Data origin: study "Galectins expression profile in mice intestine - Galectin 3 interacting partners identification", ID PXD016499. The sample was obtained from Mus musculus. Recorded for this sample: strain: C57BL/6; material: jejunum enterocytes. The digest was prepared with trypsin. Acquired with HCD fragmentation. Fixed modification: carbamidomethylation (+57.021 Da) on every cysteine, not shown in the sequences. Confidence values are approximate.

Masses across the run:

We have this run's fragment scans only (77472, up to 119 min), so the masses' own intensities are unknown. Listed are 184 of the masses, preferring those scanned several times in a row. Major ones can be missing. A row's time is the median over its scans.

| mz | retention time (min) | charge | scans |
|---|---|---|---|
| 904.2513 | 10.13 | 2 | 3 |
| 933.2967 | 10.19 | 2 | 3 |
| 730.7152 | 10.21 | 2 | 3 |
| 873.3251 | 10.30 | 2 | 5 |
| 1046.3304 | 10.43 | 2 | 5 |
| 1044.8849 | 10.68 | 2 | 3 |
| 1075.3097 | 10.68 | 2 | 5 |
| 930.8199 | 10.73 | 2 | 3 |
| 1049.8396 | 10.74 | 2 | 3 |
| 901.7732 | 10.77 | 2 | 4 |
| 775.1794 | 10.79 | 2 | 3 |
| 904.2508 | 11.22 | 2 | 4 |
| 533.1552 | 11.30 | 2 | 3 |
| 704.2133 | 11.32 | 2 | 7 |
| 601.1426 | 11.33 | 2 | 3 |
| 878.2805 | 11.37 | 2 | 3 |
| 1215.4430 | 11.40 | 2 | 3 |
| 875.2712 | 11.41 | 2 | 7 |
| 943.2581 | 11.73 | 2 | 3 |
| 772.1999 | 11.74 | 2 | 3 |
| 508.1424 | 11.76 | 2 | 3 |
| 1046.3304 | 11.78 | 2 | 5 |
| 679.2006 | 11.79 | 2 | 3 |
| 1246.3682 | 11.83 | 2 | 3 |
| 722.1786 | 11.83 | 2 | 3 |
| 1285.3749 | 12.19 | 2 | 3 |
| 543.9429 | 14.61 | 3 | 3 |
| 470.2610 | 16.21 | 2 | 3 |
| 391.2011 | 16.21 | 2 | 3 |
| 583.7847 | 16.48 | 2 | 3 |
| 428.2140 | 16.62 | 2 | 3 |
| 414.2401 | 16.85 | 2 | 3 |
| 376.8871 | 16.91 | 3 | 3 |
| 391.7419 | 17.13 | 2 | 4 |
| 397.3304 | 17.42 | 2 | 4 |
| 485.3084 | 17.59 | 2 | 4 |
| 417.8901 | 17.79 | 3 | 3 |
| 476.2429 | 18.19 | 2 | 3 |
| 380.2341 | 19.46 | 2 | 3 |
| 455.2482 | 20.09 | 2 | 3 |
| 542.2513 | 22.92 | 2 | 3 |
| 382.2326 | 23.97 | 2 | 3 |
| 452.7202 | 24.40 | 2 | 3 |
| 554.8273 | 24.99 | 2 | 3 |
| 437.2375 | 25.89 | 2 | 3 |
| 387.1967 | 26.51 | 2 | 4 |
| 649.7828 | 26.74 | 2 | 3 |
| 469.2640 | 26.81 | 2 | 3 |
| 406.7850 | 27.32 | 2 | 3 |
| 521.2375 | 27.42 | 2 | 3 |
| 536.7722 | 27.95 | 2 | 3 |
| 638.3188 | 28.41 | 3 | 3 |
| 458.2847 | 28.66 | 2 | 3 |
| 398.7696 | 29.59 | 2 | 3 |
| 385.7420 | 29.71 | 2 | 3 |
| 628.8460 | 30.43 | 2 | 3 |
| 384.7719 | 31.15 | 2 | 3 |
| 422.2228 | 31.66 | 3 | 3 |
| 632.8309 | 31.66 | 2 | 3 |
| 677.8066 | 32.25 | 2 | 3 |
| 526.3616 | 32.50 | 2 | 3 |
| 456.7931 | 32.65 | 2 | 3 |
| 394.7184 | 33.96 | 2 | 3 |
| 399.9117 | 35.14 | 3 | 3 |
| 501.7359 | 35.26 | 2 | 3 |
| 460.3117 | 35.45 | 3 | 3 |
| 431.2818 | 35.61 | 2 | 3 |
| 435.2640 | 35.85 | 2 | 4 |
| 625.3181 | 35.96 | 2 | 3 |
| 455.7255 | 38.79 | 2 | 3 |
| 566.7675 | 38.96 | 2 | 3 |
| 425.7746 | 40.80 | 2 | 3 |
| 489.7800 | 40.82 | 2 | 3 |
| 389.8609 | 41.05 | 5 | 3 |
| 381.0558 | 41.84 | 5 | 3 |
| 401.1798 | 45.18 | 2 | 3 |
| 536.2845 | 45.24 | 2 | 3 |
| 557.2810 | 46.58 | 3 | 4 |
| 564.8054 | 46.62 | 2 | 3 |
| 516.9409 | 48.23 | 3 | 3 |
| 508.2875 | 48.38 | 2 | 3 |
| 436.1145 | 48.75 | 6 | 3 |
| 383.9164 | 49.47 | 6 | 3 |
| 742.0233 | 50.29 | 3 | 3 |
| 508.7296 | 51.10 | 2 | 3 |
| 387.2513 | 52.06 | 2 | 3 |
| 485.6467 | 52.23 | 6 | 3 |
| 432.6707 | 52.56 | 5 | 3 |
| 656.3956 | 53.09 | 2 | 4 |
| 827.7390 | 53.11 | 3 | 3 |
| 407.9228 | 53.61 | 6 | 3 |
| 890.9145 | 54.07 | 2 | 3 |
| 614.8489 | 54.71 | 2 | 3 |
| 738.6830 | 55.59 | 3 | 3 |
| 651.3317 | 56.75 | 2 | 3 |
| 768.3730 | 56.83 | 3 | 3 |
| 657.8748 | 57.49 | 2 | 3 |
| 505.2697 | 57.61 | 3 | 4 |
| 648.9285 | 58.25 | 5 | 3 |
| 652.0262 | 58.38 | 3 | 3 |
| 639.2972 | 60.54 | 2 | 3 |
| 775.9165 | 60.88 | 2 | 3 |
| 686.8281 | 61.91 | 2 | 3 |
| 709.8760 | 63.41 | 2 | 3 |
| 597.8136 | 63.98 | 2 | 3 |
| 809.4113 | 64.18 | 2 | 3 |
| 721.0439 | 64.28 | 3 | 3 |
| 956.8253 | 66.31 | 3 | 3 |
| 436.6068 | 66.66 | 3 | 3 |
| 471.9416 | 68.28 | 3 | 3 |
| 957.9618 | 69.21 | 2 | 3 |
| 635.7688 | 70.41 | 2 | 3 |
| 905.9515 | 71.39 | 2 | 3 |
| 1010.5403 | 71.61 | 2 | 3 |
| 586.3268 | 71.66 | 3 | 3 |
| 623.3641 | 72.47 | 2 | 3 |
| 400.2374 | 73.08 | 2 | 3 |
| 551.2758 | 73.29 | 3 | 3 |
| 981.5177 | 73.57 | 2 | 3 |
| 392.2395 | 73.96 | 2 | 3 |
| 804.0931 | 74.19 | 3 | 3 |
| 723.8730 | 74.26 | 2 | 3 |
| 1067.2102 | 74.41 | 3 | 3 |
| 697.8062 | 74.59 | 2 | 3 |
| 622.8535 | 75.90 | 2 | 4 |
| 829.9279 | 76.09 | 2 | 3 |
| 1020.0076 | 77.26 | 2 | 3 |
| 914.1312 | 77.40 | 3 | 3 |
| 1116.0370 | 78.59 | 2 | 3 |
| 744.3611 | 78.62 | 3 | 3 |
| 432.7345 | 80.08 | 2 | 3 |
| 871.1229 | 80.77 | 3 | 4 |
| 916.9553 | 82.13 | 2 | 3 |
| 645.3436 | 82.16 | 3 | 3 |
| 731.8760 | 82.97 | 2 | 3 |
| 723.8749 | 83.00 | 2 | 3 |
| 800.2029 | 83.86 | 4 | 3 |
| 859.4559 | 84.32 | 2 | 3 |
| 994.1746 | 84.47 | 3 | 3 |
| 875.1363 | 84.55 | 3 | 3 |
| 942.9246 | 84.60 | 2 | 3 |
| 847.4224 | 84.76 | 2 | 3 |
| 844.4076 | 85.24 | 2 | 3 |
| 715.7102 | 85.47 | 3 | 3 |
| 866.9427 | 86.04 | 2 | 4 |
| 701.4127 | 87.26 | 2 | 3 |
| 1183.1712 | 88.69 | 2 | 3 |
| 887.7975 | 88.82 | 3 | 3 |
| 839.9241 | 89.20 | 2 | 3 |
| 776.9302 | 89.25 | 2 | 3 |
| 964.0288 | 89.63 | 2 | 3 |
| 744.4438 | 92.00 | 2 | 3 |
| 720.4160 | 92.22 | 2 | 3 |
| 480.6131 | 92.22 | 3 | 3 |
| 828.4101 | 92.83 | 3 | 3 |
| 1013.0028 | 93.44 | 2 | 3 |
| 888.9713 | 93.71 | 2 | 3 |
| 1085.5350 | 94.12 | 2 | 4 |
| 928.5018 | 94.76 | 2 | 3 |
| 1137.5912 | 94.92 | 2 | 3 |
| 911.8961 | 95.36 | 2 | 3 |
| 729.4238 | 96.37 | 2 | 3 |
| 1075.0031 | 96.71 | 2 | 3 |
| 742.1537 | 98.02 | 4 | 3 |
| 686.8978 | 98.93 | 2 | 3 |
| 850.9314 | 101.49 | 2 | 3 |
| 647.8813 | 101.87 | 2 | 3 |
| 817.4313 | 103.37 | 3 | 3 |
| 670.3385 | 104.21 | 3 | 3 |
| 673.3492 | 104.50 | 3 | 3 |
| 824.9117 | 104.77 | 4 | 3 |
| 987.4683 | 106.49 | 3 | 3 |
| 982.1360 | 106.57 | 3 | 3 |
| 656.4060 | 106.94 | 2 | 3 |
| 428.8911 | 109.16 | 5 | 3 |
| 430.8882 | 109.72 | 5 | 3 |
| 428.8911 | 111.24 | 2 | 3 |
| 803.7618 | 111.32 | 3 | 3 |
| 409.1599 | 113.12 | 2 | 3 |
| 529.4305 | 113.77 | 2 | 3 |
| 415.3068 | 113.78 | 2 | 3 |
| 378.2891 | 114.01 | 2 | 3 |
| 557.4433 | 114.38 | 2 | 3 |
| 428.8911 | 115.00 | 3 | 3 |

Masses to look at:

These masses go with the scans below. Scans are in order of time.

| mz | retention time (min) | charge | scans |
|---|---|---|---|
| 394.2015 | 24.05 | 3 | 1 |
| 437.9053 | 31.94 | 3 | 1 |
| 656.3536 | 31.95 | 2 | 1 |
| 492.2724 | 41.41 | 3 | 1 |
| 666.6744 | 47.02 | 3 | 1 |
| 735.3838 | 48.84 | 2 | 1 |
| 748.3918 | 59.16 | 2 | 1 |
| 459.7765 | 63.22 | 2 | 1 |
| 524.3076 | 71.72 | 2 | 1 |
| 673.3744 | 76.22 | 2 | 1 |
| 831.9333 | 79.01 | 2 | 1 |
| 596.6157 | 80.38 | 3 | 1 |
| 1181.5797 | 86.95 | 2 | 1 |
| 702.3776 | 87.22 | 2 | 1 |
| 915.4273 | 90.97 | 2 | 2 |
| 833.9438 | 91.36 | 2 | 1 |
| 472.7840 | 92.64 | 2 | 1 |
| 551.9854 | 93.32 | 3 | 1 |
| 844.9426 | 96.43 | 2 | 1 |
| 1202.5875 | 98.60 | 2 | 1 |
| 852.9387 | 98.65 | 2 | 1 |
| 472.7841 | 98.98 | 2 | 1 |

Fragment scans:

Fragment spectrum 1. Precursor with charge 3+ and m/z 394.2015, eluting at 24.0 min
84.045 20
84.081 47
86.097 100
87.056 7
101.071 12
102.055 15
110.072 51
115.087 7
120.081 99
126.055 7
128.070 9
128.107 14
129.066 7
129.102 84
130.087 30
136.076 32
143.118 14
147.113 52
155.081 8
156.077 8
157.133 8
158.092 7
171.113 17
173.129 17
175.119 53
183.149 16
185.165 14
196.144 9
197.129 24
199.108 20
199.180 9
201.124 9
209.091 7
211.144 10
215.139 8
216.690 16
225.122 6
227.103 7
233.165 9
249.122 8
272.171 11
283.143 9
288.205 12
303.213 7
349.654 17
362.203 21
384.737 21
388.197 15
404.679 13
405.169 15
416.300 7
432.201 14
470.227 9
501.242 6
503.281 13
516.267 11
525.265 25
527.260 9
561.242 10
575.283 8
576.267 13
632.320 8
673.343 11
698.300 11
Proposed sequence: QLLQHECPR 99%
Fragment matches: {"84.045": "imm E-H2O", "86.097": "imm L/I", "101.071": "a1", "102.055": "imm E", "110.072": "imm H", "158.092": "y1-NH3", "175.119": "y1", "225.122": "b2-NH3", "272.171": "y2", "349.654": "y5++", "388.197": "precursor-H2O+++", "404.679": "y6-H2O++", "405.169": "y6-NH3++", "432.201": "y3", "470.227": "y7++", "561.242": "y4", "698.300": "y5"}

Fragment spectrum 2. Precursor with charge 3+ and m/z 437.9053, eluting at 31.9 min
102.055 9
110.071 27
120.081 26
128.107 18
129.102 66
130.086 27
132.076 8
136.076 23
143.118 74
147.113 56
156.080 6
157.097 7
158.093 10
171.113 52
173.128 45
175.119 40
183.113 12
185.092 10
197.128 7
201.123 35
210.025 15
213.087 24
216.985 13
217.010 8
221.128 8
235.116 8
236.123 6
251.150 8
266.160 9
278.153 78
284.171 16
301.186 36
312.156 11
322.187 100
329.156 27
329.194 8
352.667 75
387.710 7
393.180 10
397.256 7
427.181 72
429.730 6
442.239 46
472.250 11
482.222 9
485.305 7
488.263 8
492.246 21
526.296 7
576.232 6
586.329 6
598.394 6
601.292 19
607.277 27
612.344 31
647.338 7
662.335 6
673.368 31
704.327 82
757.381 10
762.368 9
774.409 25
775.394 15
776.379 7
Proposed sequence: RGDIIGVEGNPGK 99%
Fragment matches: {"102.055": "imm E", "129.102": "y1-H2O", "130.086": "y1-NH3", "147.113": "y1", "301.186": "y3", "329.156": "b3", "442.239": "b4", "472.250": "y5", "601.292": "y6", "612.344": "b6", "757.381": "y8"}
Further peaks fit a co-eluting peptide: VAPDVDMK (2+), giving b2 171.113, y2 278.153, y3 393.180, y4 492.246, y5 607.277, y6 704.327

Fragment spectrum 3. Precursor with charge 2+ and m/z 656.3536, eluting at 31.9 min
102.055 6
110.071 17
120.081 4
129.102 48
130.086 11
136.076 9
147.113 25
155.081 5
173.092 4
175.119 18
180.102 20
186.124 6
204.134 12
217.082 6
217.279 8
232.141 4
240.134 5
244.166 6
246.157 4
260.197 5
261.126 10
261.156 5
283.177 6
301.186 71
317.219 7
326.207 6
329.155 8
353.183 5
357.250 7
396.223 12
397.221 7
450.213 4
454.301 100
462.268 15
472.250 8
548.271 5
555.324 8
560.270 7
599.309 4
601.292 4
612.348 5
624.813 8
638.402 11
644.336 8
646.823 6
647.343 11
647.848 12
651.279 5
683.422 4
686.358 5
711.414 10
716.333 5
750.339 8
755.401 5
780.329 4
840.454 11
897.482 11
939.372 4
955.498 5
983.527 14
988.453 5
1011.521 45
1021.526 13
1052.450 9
Same neutral mass as scan 2, in a different charge state and at about the same time. Shared peaks include that scan's b3, b6, y1, y3, y5 and y6.
Proposed sequence: RGDIIGVEGNPGK 99%
Fragment matches: {"102.055": "imm E", "129.102": "y1-H2O", "130.086": "y1-NH3", "147.113": "y1", "186.124": "y2-H2O", "204.134": "y2", "283.177": "y3-H2O", "301.186": "y3", "329.155": "b3", "397.221": "y4-H2O", "472.250": "y5", "555.324": "b5", "601.292": "y6", "612.348": "b6", "647.343": "precursor-H2O++", "647.848": "precursor-H2O++ isotope", "683.422": "a7", "711.414": "b7", "840.454": "b8", "897.482": "b9", "983.527": "a10", "1011.521": "b10"}

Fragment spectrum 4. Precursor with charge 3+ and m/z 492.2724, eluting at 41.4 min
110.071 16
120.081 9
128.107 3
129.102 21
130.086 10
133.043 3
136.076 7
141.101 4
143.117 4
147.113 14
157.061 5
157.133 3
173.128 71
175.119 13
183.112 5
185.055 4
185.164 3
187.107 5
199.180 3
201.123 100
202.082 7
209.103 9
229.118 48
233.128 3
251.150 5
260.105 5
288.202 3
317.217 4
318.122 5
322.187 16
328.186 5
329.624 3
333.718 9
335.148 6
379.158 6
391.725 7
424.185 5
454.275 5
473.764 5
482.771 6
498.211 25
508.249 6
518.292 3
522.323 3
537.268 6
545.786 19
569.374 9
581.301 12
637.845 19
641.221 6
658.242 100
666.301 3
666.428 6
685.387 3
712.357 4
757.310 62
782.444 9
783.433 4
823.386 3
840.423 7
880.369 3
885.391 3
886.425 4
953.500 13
Proposed sequence: SLLAHLQEEHGLK 99%
Fragment matches: {"110.071": "imm H", "129.102": "y1-H2O", "130.086": "y1-NH3", "147.113": "y1", "173.128": "a2", "183.112": "b2-H2O", "201.123": "b2", "317.217": "y3", "322.187": "LAH internal", "454.275": "y4", "508.249": "HLQE internal", "537.268": "y9-NH3++", "545.786": "y9++", "581.301": "y10++", "637.845": "y11++", "685.387": "y12-H2O++", "712.357": "y6", "823.386": "y7-NH3", "840.423": "y7", "953.500": "y8"}

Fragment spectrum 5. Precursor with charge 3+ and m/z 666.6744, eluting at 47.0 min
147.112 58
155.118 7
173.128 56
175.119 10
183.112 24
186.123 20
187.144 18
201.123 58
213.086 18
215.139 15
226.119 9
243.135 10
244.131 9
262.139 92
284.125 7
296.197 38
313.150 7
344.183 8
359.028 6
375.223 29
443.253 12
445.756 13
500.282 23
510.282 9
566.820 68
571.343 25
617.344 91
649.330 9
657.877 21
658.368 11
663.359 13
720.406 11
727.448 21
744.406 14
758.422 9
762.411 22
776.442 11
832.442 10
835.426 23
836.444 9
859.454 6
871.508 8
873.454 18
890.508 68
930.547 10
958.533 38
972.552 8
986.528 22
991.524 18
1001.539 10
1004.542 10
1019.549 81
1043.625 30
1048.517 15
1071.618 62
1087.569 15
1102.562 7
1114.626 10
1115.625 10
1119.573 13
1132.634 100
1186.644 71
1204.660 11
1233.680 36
Proposed sequence: RPYVFIYNSDKDPVER 90%
Fragment matches: {"175.119": "y1", "500.282": "y4", "663.359": "b5", "758.422": "b6-H2O", "776.442": "b6"}

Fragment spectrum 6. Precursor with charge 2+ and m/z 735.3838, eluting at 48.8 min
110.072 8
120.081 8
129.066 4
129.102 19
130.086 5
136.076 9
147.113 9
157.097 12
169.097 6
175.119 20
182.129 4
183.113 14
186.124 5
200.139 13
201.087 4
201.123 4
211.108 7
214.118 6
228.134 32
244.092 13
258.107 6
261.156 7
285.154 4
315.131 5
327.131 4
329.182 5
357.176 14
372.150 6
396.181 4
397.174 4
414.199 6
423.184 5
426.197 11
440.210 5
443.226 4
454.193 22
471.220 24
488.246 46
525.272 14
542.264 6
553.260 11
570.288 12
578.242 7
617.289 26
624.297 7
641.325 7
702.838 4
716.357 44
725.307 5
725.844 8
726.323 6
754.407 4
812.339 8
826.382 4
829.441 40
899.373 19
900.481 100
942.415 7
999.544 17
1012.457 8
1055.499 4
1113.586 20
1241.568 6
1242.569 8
Proposed sequence: VGAENVAIVEPSER 99%
Fragment matches: {"129.066": "GA internal", "129.102": "a2", "157.097": "b2", "175.119": "y1", "186.124": "NV-CO internal", "200.139": "a3", "201.087": "AE internal", "214.118": "NV internal", "228.134": "b3", "244.092": "EN internal", "258.107": "GAE internal", "285.154": "NVA internal", "315.131": "AEN internal", "329.182": "a4", "357.176": "b4", "372.150": "GAEN internal", "414.199": "AENV internal", "443.226": "a5", "454.193": "b5-NH3", "471.220": "b5", "488.246": "y4", "553.260": "b6-NH3", "570.288": "b6", "617.289": "y5", "624.297": "b7-NH3", "641.325": "b7", "716.357": "y6", "754.407": "b8", "829.441": "y7", "900.481": "y8", "999.544": "y9", "1113.586": "y10"}
Further peaks fit a co-eluting peptide: LNETLSSFSDDNK (2+), giving y1 147.113, y2 261.156, y5 578.242, y6 725.307, y7 812.339, y8 899.373, y9 1012.457

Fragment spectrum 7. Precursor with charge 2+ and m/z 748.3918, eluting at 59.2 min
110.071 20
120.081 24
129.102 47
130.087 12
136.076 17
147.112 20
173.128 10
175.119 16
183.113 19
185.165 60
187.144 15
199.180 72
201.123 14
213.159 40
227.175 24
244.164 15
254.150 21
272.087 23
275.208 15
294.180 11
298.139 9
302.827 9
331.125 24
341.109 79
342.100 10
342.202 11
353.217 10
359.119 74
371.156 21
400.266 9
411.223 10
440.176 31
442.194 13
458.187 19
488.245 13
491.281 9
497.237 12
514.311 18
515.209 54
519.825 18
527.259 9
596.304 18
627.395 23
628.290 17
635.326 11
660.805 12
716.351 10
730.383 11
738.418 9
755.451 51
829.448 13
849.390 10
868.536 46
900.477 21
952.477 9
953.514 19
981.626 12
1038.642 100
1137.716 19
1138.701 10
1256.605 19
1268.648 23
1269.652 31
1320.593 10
Proposed sequence: (+26)-VGAENVAIVEPSER 40%; alternatively something unlisted 60%
Fragment matches: {"175.119": "y1", "183.113": "b2", "254.150": "b3", "488.245": "y4", "497.237": "b5", "596.304": "b6", "716.351": "y6", "829.448": "y7", "900.477": "y8"}

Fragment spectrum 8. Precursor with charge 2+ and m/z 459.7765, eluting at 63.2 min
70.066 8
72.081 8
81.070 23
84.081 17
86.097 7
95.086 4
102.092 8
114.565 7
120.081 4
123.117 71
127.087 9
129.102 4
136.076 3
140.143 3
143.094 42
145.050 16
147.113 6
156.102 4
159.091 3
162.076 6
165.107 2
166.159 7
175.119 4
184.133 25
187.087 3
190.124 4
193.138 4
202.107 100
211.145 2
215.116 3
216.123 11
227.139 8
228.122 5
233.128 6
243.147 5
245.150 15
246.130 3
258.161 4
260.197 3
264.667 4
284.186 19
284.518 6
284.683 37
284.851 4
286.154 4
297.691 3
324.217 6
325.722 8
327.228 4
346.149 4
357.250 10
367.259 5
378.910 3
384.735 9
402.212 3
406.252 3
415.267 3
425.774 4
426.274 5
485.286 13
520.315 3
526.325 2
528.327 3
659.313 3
Proposed sequence: VWIYPIK 90%
Fragment matches: {"70.066": "imm P", "72.081": "imm V", "84.081": "imm K-NH3", "86.097": "imm L/I", "129.102": "y1-H2O", "136.076": "imm Y", "147.113": "y1", "159.091": "imm W", "258.161": "a2", "260.197": "y2", "286.154": "b2", "357.250": "y3", "520.315": "y4"}

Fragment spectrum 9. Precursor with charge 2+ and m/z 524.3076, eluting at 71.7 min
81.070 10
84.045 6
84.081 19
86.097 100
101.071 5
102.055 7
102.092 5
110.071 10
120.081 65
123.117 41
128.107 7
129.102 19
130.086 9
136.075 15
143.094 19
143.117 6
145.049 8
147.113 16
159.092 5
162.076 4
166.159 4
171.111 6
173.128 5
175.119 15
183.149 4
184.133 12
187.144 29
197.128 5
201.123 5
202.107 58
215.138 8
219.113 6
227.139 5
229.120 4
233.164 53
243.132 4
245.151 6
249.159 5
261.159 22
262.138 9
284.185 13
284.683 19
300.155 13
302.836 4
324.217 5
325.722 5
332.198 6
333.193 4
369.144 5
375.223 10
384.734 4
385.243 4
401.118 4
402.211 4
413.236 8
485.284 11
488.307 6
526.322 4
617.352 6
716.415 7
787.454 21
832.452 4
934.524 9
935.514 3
Proposed sequence: IFAVEILDK 99%
Fragment matches: {"84.045": "imm E-H2O", "84.081": "imm K-NH3", "86.097": "imm L/I", "102.055": "imm E", "120.081": "imm F", "129.102": "y1-H2O", "130.086": "y1-NH3", "143.117": "AV-CO internal", "147.113": "y1", "171.111": "AV internal", "201.123": "VE-CO internal", "215.138": "EI-CO internal", "219.113": "FA internal", "229.120": "VE internal", "233.164": "a2", "243.132": "EI internal", "261.159": "b2", "262.138": "y2", "300.155": "AVE internal", "332.198": "b3", "375.223": "y3", "413.236": "AVEI internal", "488.307": "y4", "617.352": "y5", "716.415": "y6", "787.454": "y7", "934.524": "y8"}

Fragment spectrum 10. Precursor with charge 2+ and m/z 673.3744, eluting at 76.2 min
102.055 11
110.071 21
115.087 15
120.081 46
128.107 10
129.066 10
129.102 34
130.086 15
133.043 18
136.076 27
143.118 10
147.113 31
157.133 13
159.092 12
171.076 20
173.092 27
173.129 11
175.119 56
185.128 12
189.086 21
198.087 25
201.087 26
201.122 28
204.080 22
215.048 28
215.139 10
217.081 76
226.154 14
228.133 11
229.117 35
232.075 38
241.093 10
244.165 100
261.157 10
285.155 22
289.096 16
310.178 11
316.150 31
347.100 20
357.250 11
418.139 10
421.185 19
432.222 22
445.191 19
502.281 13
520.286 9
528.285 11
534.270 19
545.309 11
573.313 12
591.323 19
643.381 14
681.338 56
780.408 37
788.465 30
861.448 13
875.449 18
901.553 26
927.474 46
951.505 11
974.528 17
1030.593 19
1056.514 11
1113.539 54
Proposed sequence: TDVEINGLFIPK 99%
Fragment matches: {"102.055": "imm E", "120.081": "imm F", "129.102": "y1-H2O", "130.086": "y1-NH3", "147.113": "y1", "189.086": "a2", "217.081": "b2", "226.154": "y2-H2O", "244.165": "y2", "285.155": "ING internal", "316.150": "b3", "357.250": "y3", "432.222": "NGLF internal", "445.191": "b4", "788.465": "y7", "901.553": "y8", "1030.593": "y9"}
Further peaks fit a co-eluting peptide: ACGEFVFLMDR (2+), giving y1 175.119, b2 232.075, b3 289.096, b4 418.139, y3 421.185, y4 534.270, y5 681.338, y6 780.408, y7 927.474, y8 1056.514, y9 1113.539

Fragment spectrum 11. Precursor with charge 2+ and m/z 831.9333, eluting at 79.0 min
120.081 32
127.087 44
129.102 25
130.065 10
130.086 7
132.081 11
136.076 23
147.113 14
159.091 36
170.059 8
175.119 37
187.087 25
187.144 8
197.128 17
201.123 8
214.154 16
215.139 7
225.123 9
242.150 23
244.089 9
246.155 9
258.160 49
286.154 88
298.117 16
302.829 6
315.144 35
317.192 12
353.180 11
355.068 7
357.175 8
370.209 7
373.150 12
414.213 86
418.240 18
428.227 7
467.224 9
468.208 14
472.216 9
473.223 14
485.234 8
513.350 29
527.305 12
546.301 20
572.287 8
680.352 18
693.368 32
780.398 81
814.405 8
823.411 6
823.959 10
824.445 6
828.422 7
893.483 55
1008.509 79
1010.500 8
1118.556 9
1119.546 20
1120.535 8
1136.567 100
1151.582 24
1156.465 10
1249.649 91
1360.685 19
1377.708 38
Proposed sequence: VWQLQDLSFQTAAR 99%
Fragment matches: {"120.081": "imm F", "159.091": "imm W", "175.119": "y1", "201.123": "LS internal", "214.154": "QL-CO internal", "242.150": "QL internal", "246.155": "y2", "258.160": "a2", "286.154": "b2", "315.144": "WQ internal", "317.192": "y3", "357.175": "LQD internal", "370.209": "QLQ internal", "414.213": "b3", "418.240": "y4", "428.227": "WQL internal", "485.234": "QLQD internal", "546.301": "y5", "680.352": "y12-H2O++", "693.368": "y6", "780.398": "y7", "823.411": "precursor-NH3++", "893.483": "y8", "1008.509": "y9", "1118.556": "y10-H2O", "1119.546": "y10-NH3", "1136.567": "y10", "1249.649": "y11", "1360.685": "y12-NH3", "1377.708": "y12"}

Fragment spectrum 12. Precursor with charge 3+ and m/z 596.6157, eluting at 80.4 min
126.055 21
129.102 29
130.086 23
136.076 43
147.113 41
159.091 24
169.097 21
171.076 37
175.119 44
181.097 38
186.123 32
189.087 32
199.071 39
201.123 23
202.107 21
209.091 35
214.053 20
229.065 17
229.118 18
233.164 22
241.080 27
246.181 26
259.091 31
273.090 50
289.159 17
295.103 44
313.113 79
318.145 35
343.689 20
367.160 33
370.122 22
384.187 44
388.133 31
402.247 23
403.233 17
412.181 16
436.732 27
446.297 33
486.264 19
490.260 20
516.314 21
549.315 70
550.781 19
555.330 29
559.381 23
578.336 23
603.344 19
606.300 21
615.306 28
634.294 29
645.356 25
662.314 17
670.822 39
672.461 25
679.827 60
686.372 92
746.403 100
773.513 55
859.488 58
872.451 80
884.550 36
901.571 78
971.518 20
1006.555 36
Proposed sequence: ESNVEEEVWHFLRN 99%
Fragment matches: {"159.091": "imm W", "189.087": "a2", "199.071": "b2-H2O", "289.159": "y2", "313.113": "b3-H2O", "343.689": "y5++", "370.122": "EEE-H2O internal", "388.133": "EEE internal", "402.247": "y3", "412.181": "b4-H2O", "436.732": "y6++", "486.264": "y7++", "549.315": "y4", "550.781": "y8++", "606.300": "y9-H2O++", "615.306": "y9++", "670.822": "y10-H2O++", "679.827": "y10++", "686.372": "y5", "872.451": "y6", "971.518": "y7"}

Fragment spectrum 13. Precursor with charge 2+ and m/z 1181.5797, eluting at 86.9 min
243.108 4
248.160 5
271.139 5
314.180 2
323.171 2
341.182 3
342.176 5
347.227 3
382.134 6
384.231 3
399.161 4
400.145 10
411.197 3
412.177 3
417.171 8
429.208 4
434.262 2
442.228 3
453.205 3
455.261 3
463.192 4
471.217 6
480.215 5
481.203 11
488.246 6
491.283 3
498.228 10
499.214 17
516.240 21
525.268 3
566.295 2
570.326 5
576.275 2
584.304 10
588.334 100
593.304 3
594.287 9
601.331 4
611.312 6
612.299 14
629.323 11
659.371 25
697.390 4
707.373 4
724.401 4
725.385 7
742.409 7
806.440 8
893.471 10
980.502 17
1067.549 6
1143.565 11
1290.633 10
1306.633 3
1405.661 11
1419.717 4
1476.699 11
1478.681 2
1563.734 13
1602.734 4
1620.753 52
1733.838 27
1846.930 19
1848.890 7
Proposed sequence: SSAGNVLLGSADFYSSFAPGSVTK 99%
Fragment matches: {"243.108": "AGN internal", "248.160": "y2", "271.139": "GNV internal", "341.182": "PGSV internal", "342.176": "AGNV internal", "347.227": "y3", "399.161": "b5-H2O", "400.145": "b5-NH3", "417.171": "b5", "434.262": "y4", "442.228": "PGSVT internal", "488.246": "a6", "491.283": "y5", "498.228": "b6-H2O", "499.214": "b6-NH3", "516.240": "b6", "570.326": "y6-H2O", "588.334": "y6", "601.331": "a7", "611.312": "b7-H2O", "612.299": "b7-NH3", "629.323": "b7", "659.371": "y7", "724.401": "b8-H2O", "725.385": "b8-NH3", "742.409": "b8", "806.440": "y8", "893.471": "y9", "980.502": "y10", "1143.565": "y11", "1290.633": "y12", "1405.661": "y13", "1476.699": "y14", "1563.734": "y15", "1602.734": "y16-H2O", "1620.753": "y16", "1733.838": "y17", "1846.930": "y18"}

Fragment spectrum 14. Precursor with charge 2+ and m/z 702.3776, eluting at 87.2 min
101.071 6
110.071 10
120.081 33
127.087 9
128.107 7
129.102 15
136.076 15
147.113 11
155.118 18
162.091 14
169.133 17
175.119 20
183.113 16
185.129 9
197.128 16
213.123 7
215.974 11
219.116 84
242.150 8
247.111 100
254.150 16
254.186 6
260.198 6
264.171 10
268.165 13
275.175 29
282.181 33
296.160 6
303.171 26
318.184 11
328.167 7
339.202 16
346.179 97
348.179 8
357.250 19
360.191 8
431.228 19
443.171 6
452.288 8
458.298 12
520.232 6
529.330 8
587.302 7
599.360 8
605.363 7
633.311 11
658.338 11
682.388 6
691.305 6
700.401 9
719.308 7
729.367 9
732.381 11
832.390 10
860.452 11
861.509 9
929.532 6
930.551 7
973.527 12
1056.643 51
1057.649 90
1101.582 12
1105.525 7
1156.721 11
Proposed sequence: (+26)-IYQLQVLANCR 65%; alternatively something unlisted 35%
Fragment matches: {"101.071": "imm Q", "136.076": "imm Y", "175.119": "y1", "275.175": "a2", "303.171": "b2", "431.228": "b3", "520.232": "y4", "633.311": "y5", "732.381": "y6", "860.452": "y7", "973.527": "y8", "1101.582": "y9"}

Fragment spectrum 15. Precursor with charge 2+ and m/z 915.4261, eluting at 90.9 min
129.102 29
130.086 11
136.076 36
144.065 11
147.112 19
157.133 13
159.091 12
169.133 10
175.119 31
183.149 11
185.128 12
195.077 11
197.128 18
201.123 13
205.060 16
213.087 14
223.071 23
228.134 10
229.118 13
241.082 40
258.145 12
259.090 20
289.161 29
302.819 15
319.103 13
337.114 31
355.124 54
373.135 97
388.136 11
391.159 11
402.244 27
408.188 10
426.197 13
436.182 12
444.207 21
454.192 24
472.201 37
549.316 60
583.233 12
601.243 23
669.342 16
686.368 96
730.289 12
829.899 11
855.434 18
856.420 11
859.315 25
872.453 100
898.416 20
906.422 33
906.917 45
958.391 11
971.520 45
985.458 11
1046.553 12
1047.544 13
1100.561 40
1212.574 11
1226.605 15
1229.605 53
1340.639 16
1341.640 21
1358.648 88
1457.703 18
Compared with scan 12, the neutral mass is about 42.01 Da heavier. Shared peaks include that scan's y2, y3, y4, y5, y6 and y7.
Proposed sequence: (ac)-ESNVEEEVWHFLRN 90%
Fragment matches: {"144.065": "a1", "159.091": "imm W", "201.123": "VE-CO internal", "229.118": "VE internal", "241.082": "b2-H2O", "259.090": "b2", "289.161": "y2", "355.124": "b3-H2O", "373.135": "b3", "388.136": "EEE internal", "402.244": "y3", "444.207": "a4", "454.192": "b4-H2O", "472.201": "b4", "549.316": "y4", "583.233": "b5-H2O", "601.243": "b5", "669.342": "y5-NH3", "686.368": "y5", "730.289": "b6", "829.899": "y13++", "855.434": "y6-NH3", "872.453": "y6", "906.422": "precursor-H2O++", "906.917": "precursor-NH3++", "958.391": "b8", "971.520": "y7", "1100.561": "y8", "1212.574": "y9-NH3", "1229.605": "y9", "1340.639": "y10-H2O", "1341.640": "y10-NH3", "1358.648": "y10", "1457.703": "y11"}

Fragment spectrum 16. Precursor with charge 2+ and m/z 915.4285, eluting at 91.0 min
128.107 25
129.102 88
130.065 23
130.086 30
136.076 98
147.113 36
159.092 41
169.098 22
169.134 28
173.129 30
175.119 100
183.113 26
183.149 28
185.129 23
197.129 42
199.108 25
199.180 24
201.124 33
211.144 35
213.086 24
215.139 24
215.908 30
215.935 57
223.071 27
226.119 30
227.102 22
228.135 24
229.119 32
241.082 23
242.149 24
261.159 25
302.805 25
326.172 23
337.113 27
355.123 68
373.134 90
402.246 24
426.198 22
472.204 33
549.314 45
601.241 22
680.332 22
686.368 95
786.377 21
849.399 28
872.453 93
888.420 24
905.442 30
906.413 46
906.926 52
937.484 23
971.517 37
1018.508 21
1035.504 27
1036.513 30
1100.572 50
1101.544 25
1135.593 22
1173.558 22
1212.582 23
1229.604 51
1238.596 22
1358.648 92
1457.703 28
The same precursor as scan 15 and at about the same time. Shared peaks include scan 15's y4, y5, y6, y7, y8, y9, y10 and y11.
Proposed sequence: (ac)-ESNVEEEVWHFLRN 85%; alternatively something unlisted 15%
Fragment matches: {"159.092": "imm W", "201.124": "VE-CO internal", "229.119": "VE internal", "241.082": "b2-H2O", "261.159": "FL internal", "355.123": "b3-H2O", "373.134": "b3", "402.246": "y3", "472.204": "b4", "549.314": "y4", "601.241": "b5", "686.368": "y5", "786.377": "y12++", "849.399": "b13++", "872.453": "y6", "906.413": "precursor-H2O++", "971.517": "y7", "1100.572": "y8", "1212.582": "y9-NH3", "1229.604": "y9", "1358.648": "y10", "1457.703": "y11"}

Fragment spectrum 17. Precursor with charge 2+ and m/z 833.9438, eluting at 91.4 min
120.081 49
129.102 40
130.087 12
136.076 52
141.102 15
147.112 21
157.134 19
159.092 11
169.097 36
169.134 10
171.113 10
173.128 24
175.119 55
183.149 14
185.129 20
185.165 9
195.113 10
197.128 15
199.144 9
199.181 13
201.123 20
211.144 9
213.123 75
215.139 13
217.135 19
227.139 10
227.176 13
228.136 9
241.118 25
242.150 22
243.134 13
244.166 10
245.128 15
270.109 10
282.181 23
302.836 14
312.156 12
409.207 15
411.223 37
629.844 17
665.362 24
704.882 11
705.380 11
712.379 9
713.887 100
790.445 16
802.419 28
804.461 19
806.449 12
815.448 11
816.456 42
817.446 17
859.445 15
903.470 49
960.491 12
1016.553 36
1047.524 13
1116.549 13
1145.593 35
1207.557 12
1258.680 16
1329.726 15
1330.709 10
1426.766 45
Proposed sequence: (+26)-DVPALEITHTFLER 75%; alternatively something unlisted 25%
Fragment matches: {"120.081": "imm F", "141.102": "PA-CO internal", "157.134": "AL-CO internal", "169.097": "PA internal", "169.134": "VP-CO internal", "175.119": "y1", "185.129": "AL internal", "197.128": "VP internal", "213.123": "a2", "215.139": "IT internal", "241.118": "b2", "243.134": "LE internal", "282.181": "PAL internal", "409.207": "b4", "411.223": "PALE internal", "629.844": "y10++", "665.362": "y5", "704.882": "y12-H2O++", "705.380": "y12-NH3++", "713.887": "y12++", "802.419": "y6", "903.470": "y7", "1016.553": "y8", "1145.593": "y9", "1258.680": "y10", "1329.726": "y11", "1426.766": "y12"}

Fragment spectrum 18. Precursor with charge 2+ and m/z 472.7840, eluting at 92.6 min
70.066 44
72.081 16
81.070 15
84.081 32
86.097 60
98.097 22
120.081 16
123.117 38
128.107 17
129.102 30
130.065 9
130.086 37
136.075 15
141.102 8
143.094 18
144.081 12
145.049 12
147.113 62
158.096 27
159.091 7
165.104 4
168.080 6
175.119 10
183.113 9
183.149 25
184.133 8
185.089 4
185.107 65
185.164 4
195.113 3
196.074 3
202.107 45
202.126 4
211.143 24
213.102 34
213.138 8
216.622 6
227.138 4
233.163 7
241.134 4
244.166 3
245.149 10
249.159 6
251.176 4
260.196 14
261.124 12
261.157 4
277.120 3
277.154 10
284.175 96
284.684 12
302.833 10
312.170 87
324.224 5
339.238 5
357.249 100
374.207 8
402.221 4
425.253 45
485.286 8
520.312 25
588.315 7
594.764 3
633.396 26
Against scan 8, this peptide measures about 26.01 Da heavier. Recurring here: scan 8's y1, y2, y3 and y4. Shifted by that mass: that scan's b2 to 312.170.
Proposed sequence: (+26)-VWIYPIK 90%
Fragment matches: {"70.066": "imm P", "72.081": "imm V", "84.081": "imm K-NH3", "86.097": "imm L/I", "98.097": "a1", "129.102": "y1-H2O", "130.086": "y1-NH3", "136.075": "imm Y", "147.113": "y1", "159.091": "imm W", "183.149": "PI-CO internal", "211.143": "PI internal", "249.159": "IY-CO internal", "260.196": "y2", "261.124": "YP internal", "277.154": "IY internal", "284.175": "a2", "312.170": "b2", "339.238": "y3-H2O", "357.249": "y3", "374.207": "IYP internal", "425.253": "b3", "520.312": "y4", "588.315": "b4", "633.396": "y5"}

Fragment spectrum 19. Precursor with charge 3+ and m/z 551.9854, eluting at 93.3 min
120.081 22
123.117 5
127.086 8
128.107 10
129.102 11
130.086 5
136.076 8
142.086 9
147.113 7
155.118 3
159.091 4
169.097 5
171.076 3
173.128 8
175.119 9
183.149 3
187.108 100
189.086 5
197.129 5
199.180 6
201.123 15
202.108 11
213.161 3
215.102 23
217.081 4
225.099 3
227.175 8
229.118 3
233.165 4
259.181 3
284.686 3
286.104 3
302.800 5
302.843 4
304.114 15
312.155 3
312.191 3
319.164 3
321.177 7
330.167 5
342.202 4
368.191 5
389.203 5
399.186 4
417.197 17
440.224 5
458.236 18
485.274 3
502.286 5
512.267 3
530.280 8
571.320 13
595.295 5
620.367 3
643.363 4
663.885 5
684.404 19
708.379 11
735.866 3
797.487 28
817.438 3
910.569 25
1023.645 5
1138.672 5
Proposed sequence: DVLSTDILILIHSSK 99%
Fragment matches: {"129.102": "y1-H2O", "130.086": "y1-NH3", "147.113": "y1", "171.076": "ST-H2O internal", "173.128": "LS-CO internal", "187.108": "a2", "189.086": "ST internal", "199.180": "IL-CO internal", "201.123": "LS internal", "213.161": "VL internal", "215.102": "b2", "217.081": "TD internal", "225.099": "HS internal", "227.175": "IL internal", "229.118": "DI internal", "286.104": "STD-H2O internal", "304.114": "STD internal", "312.155": "TDI-H2O internal", "321.177": "y3", "330.167": "TDI internal", "342.202": "DIL internal", "417.197": "LSTD internal", "440.224": "y4-H2O", "458.236": "y4", "571.320": "y5", "620.367": "y11++", "663.885": "y12++", "684.404": "y6", "797.487": "y7", "910.569": "y8", "1023.645": "y9", "1138.672": "y10"}

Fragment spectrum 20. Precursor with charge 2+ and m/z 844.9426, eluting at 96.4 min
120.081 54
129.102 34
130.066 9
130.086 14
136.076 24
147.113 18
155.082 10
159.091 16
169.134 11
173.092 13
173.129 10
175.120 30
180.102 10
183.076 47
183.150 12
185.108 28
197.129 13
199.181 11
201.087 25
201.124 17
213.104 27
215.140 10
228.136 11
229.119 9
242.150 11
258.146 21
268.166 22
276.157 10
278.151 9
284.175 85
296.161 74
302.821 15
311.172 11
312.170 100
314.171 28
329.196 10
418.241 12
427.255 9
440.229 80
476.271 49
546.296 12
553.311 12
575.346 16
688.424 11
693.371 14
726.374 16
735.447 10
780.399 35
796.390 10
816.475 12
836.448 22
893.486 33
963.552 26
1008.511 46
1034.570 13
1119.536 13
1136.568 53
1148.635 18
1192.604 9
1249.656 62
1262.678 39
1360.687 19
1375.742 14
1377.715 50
Relative to scan 11, the neutral mass is about 26.02 Da heavier. Recurring here: scan 11's y5, y6, y7, y8, y9, y10, y11 and y12. Moved by the same mass: that scan's b2 to 312.170, b3 to 440.229.
Proposed sequence: (+26)-VWQLQDLSFQTAAR 85%; alternatively something unlisted 15%
Fragment matches: {"120.081": "imm F", "155.082": "TA-H2O internal", "159.091": "imm W", "173.092": "TA internal", "173.129": "LS-CO internal", "175.120": "y1", "201.124": "LS internal", "229.119": "DL internal", "242.150": "QL internal", "284.175": "a2", "312.170": "b2", "418.241": "y4", "440.229": "b3", "546.296": "y5", "553.311": "b4", "693.371": "y6", "780.399": "y7", "796.390": "b6", "893.486": "y8", "1008.511": "y9", "1119.536": "y10-NH3", "1136.568": "y10", "1249.656": "y11", "1360.687": "y12-NH3", "1377.715": "y12"}

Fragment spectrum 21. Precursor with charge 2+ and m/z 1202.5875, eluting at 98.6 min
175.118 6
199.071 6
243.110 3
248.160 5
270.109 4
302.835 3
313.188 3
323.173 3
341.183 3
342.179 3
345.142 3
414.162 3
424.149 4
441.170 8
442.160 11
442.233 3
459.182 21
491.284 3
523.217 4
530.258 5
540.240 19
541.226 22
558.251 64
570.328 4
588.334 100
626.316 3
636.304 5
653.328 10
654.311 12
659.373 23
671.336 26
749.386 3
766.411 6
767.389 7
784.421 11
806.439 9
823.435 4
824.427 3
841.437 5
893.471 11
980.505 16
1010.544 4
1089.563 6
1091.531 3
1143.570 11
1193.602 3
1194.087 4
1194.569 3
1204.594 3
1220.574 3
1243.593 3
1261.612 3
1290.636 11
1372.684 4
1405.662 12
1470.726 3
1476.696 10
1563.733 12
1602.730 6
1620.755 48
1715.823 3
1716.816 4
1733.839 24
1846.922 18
Proposed sequence: unknown

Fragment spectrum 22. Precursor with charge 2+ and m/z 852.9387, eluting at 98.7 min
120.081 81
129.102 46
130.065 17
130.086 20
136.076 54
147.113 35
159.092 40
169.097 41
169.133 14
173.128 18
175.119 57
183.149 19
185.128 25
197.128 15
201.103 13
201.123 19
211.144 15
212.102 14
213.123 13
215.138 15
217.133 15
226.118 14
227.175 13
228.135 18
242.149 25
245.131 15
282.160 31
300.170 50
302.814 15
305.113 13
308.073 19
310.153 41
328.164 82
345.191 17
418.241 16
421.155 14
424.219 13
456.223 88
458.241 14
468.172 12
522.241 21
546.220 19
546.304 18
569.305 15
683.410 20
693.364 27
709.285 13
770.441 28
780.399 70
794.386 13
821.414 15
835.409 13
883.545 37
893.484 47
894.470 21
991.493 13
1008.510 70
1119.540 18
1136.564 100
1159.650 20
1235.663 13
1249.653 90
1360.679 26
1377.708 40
Against scan 11, this peptide measures about 42.01 Da heavier. Recurring here: scan 11's y5, y6, y7, y8, y9, y10, y11 and y12. Shifted by that mass: scan 11's b2 to 328.164, b3 to 456.223.
Proposed sequence: (ac)-VWQLQDLSFQTAAR 75%; alternatively something unlisted 25%
Fragment matches: {"120.081": "imm F", "159.092": "imm W", "173.128": "LS-CO internal", "175.119": "y1", "201.123": "LS internal", "242.149": "QL internal", "300.170": "a2", "310.153": "b2-H2O", "328.164": "b2", "418.241": "y4", "456.223": "b3", "546.304": "y5", "569.305": "b4", "693.364": "y6", "780.399": "y7", "794.386": "b6-H2O", "893.484": "y8", "991.493": "y9-NH3", "1008.510": "y9", "1119.540": "y10-NH3", "1136.564": "y10", "1249.653": "y11", "1360.679": "y12-NH3", "1377.708": "y12"}

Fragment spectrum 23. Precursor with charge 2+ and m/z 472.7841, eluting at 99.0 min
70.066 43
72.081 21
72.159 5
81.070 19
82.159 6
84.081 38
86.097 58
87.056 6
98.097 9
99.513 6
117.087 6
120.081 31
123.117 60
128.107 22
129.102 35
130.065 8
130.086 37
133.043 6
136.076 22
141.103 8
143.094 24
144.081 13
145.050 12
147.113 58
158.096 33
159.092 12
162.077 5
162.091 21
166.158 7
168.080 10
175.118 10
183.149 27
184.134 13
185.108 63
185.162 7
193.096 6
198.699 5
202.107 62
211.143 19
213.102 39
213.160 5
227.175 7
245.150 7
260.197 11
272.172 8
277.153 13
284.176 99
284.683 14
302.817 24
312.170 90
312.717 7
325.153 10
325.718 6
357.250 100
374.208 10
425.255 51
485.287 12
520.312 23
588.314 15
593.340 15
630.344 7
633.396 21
The same precursor as scan 18, but 6 min later. Shared peaks include scan 18's b2, b3, b4, y1, y2, y3, y4 and y5.
Proposed sequence: (+26)-VWIYPIK 90%
Fragment matches: {"70.066": "imm P", "72.081": "imm V", "84.081": "imm K-NH3", "86.097": "imm L/I", "98.097": "a1", "129.102": "y1-H2O", "130.086": "y1-NH3", "136.076": "imm Y", "147.113": "y1", "159.092": "imm W", "183.149": "PI-CO internal", "211.143": "PI internal", "260.197": "y2", "277.153": "IY internal", "284.176": "a2", "312.170": "b2", "357.250": "y3", "374.208": "IYP internal", "425.255": "b3", "520.312": "y4", "588.314": "b4", "633.396": "y5"}

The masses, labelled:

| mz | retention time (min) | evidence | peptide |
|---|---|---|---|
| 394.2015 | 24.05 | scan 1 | QLLQHECPR |
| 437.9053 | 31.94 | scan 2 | RGDIIGVEGNPGK |
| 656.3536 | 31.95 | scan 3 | RGDIIGVEGNPGK |
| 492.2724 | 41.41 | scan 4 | SLLAHLQEEHGLK |
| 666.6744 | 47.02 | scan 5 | RPYVFIYNSDKDPVER |
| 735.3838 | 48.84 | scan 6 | VGAENVAIVEPSER |
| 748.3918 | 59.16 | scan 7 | (+26)-VGAENVAIVEPSER (only a guess) |
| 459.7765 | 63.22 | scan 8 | VWIYPIK |
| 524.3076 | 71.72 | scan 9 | IFAVEILDK |
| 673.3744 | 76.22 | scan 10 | TDVEINGLFIPK |
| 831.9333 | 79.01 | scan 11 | VWQLQDLSFQTAAR |
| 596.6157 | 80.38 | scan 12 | ESNVEEEVWHFLRN |
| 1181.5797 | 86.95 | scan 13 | SSAGNVLLGSADFYSSFAPGSVTK |
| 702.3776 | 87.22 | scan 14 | (+26)-IYQLQVLANCR (uncertain) |
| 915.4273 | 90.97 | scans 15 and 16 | (ac)-ESNVEEEVWHFLRN |
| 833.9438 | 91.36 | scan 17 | (+26)-DVPALEITHTFLER (uncertain) |
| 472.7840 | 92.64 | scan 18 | (+26)-VWIYPIK |
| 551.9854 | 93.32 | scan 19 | DVLSTDILILIHSSK |
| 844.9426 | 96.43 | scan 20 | (+26)-VWQLQDLSFQTAAR |
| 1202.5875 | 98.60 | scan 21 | unassigned |
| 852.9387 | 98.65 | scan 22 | (ac)-VWQLQDLSFQTAAR (uncertain) |
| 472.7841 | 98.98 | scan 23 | (+26)-VWIYPIK |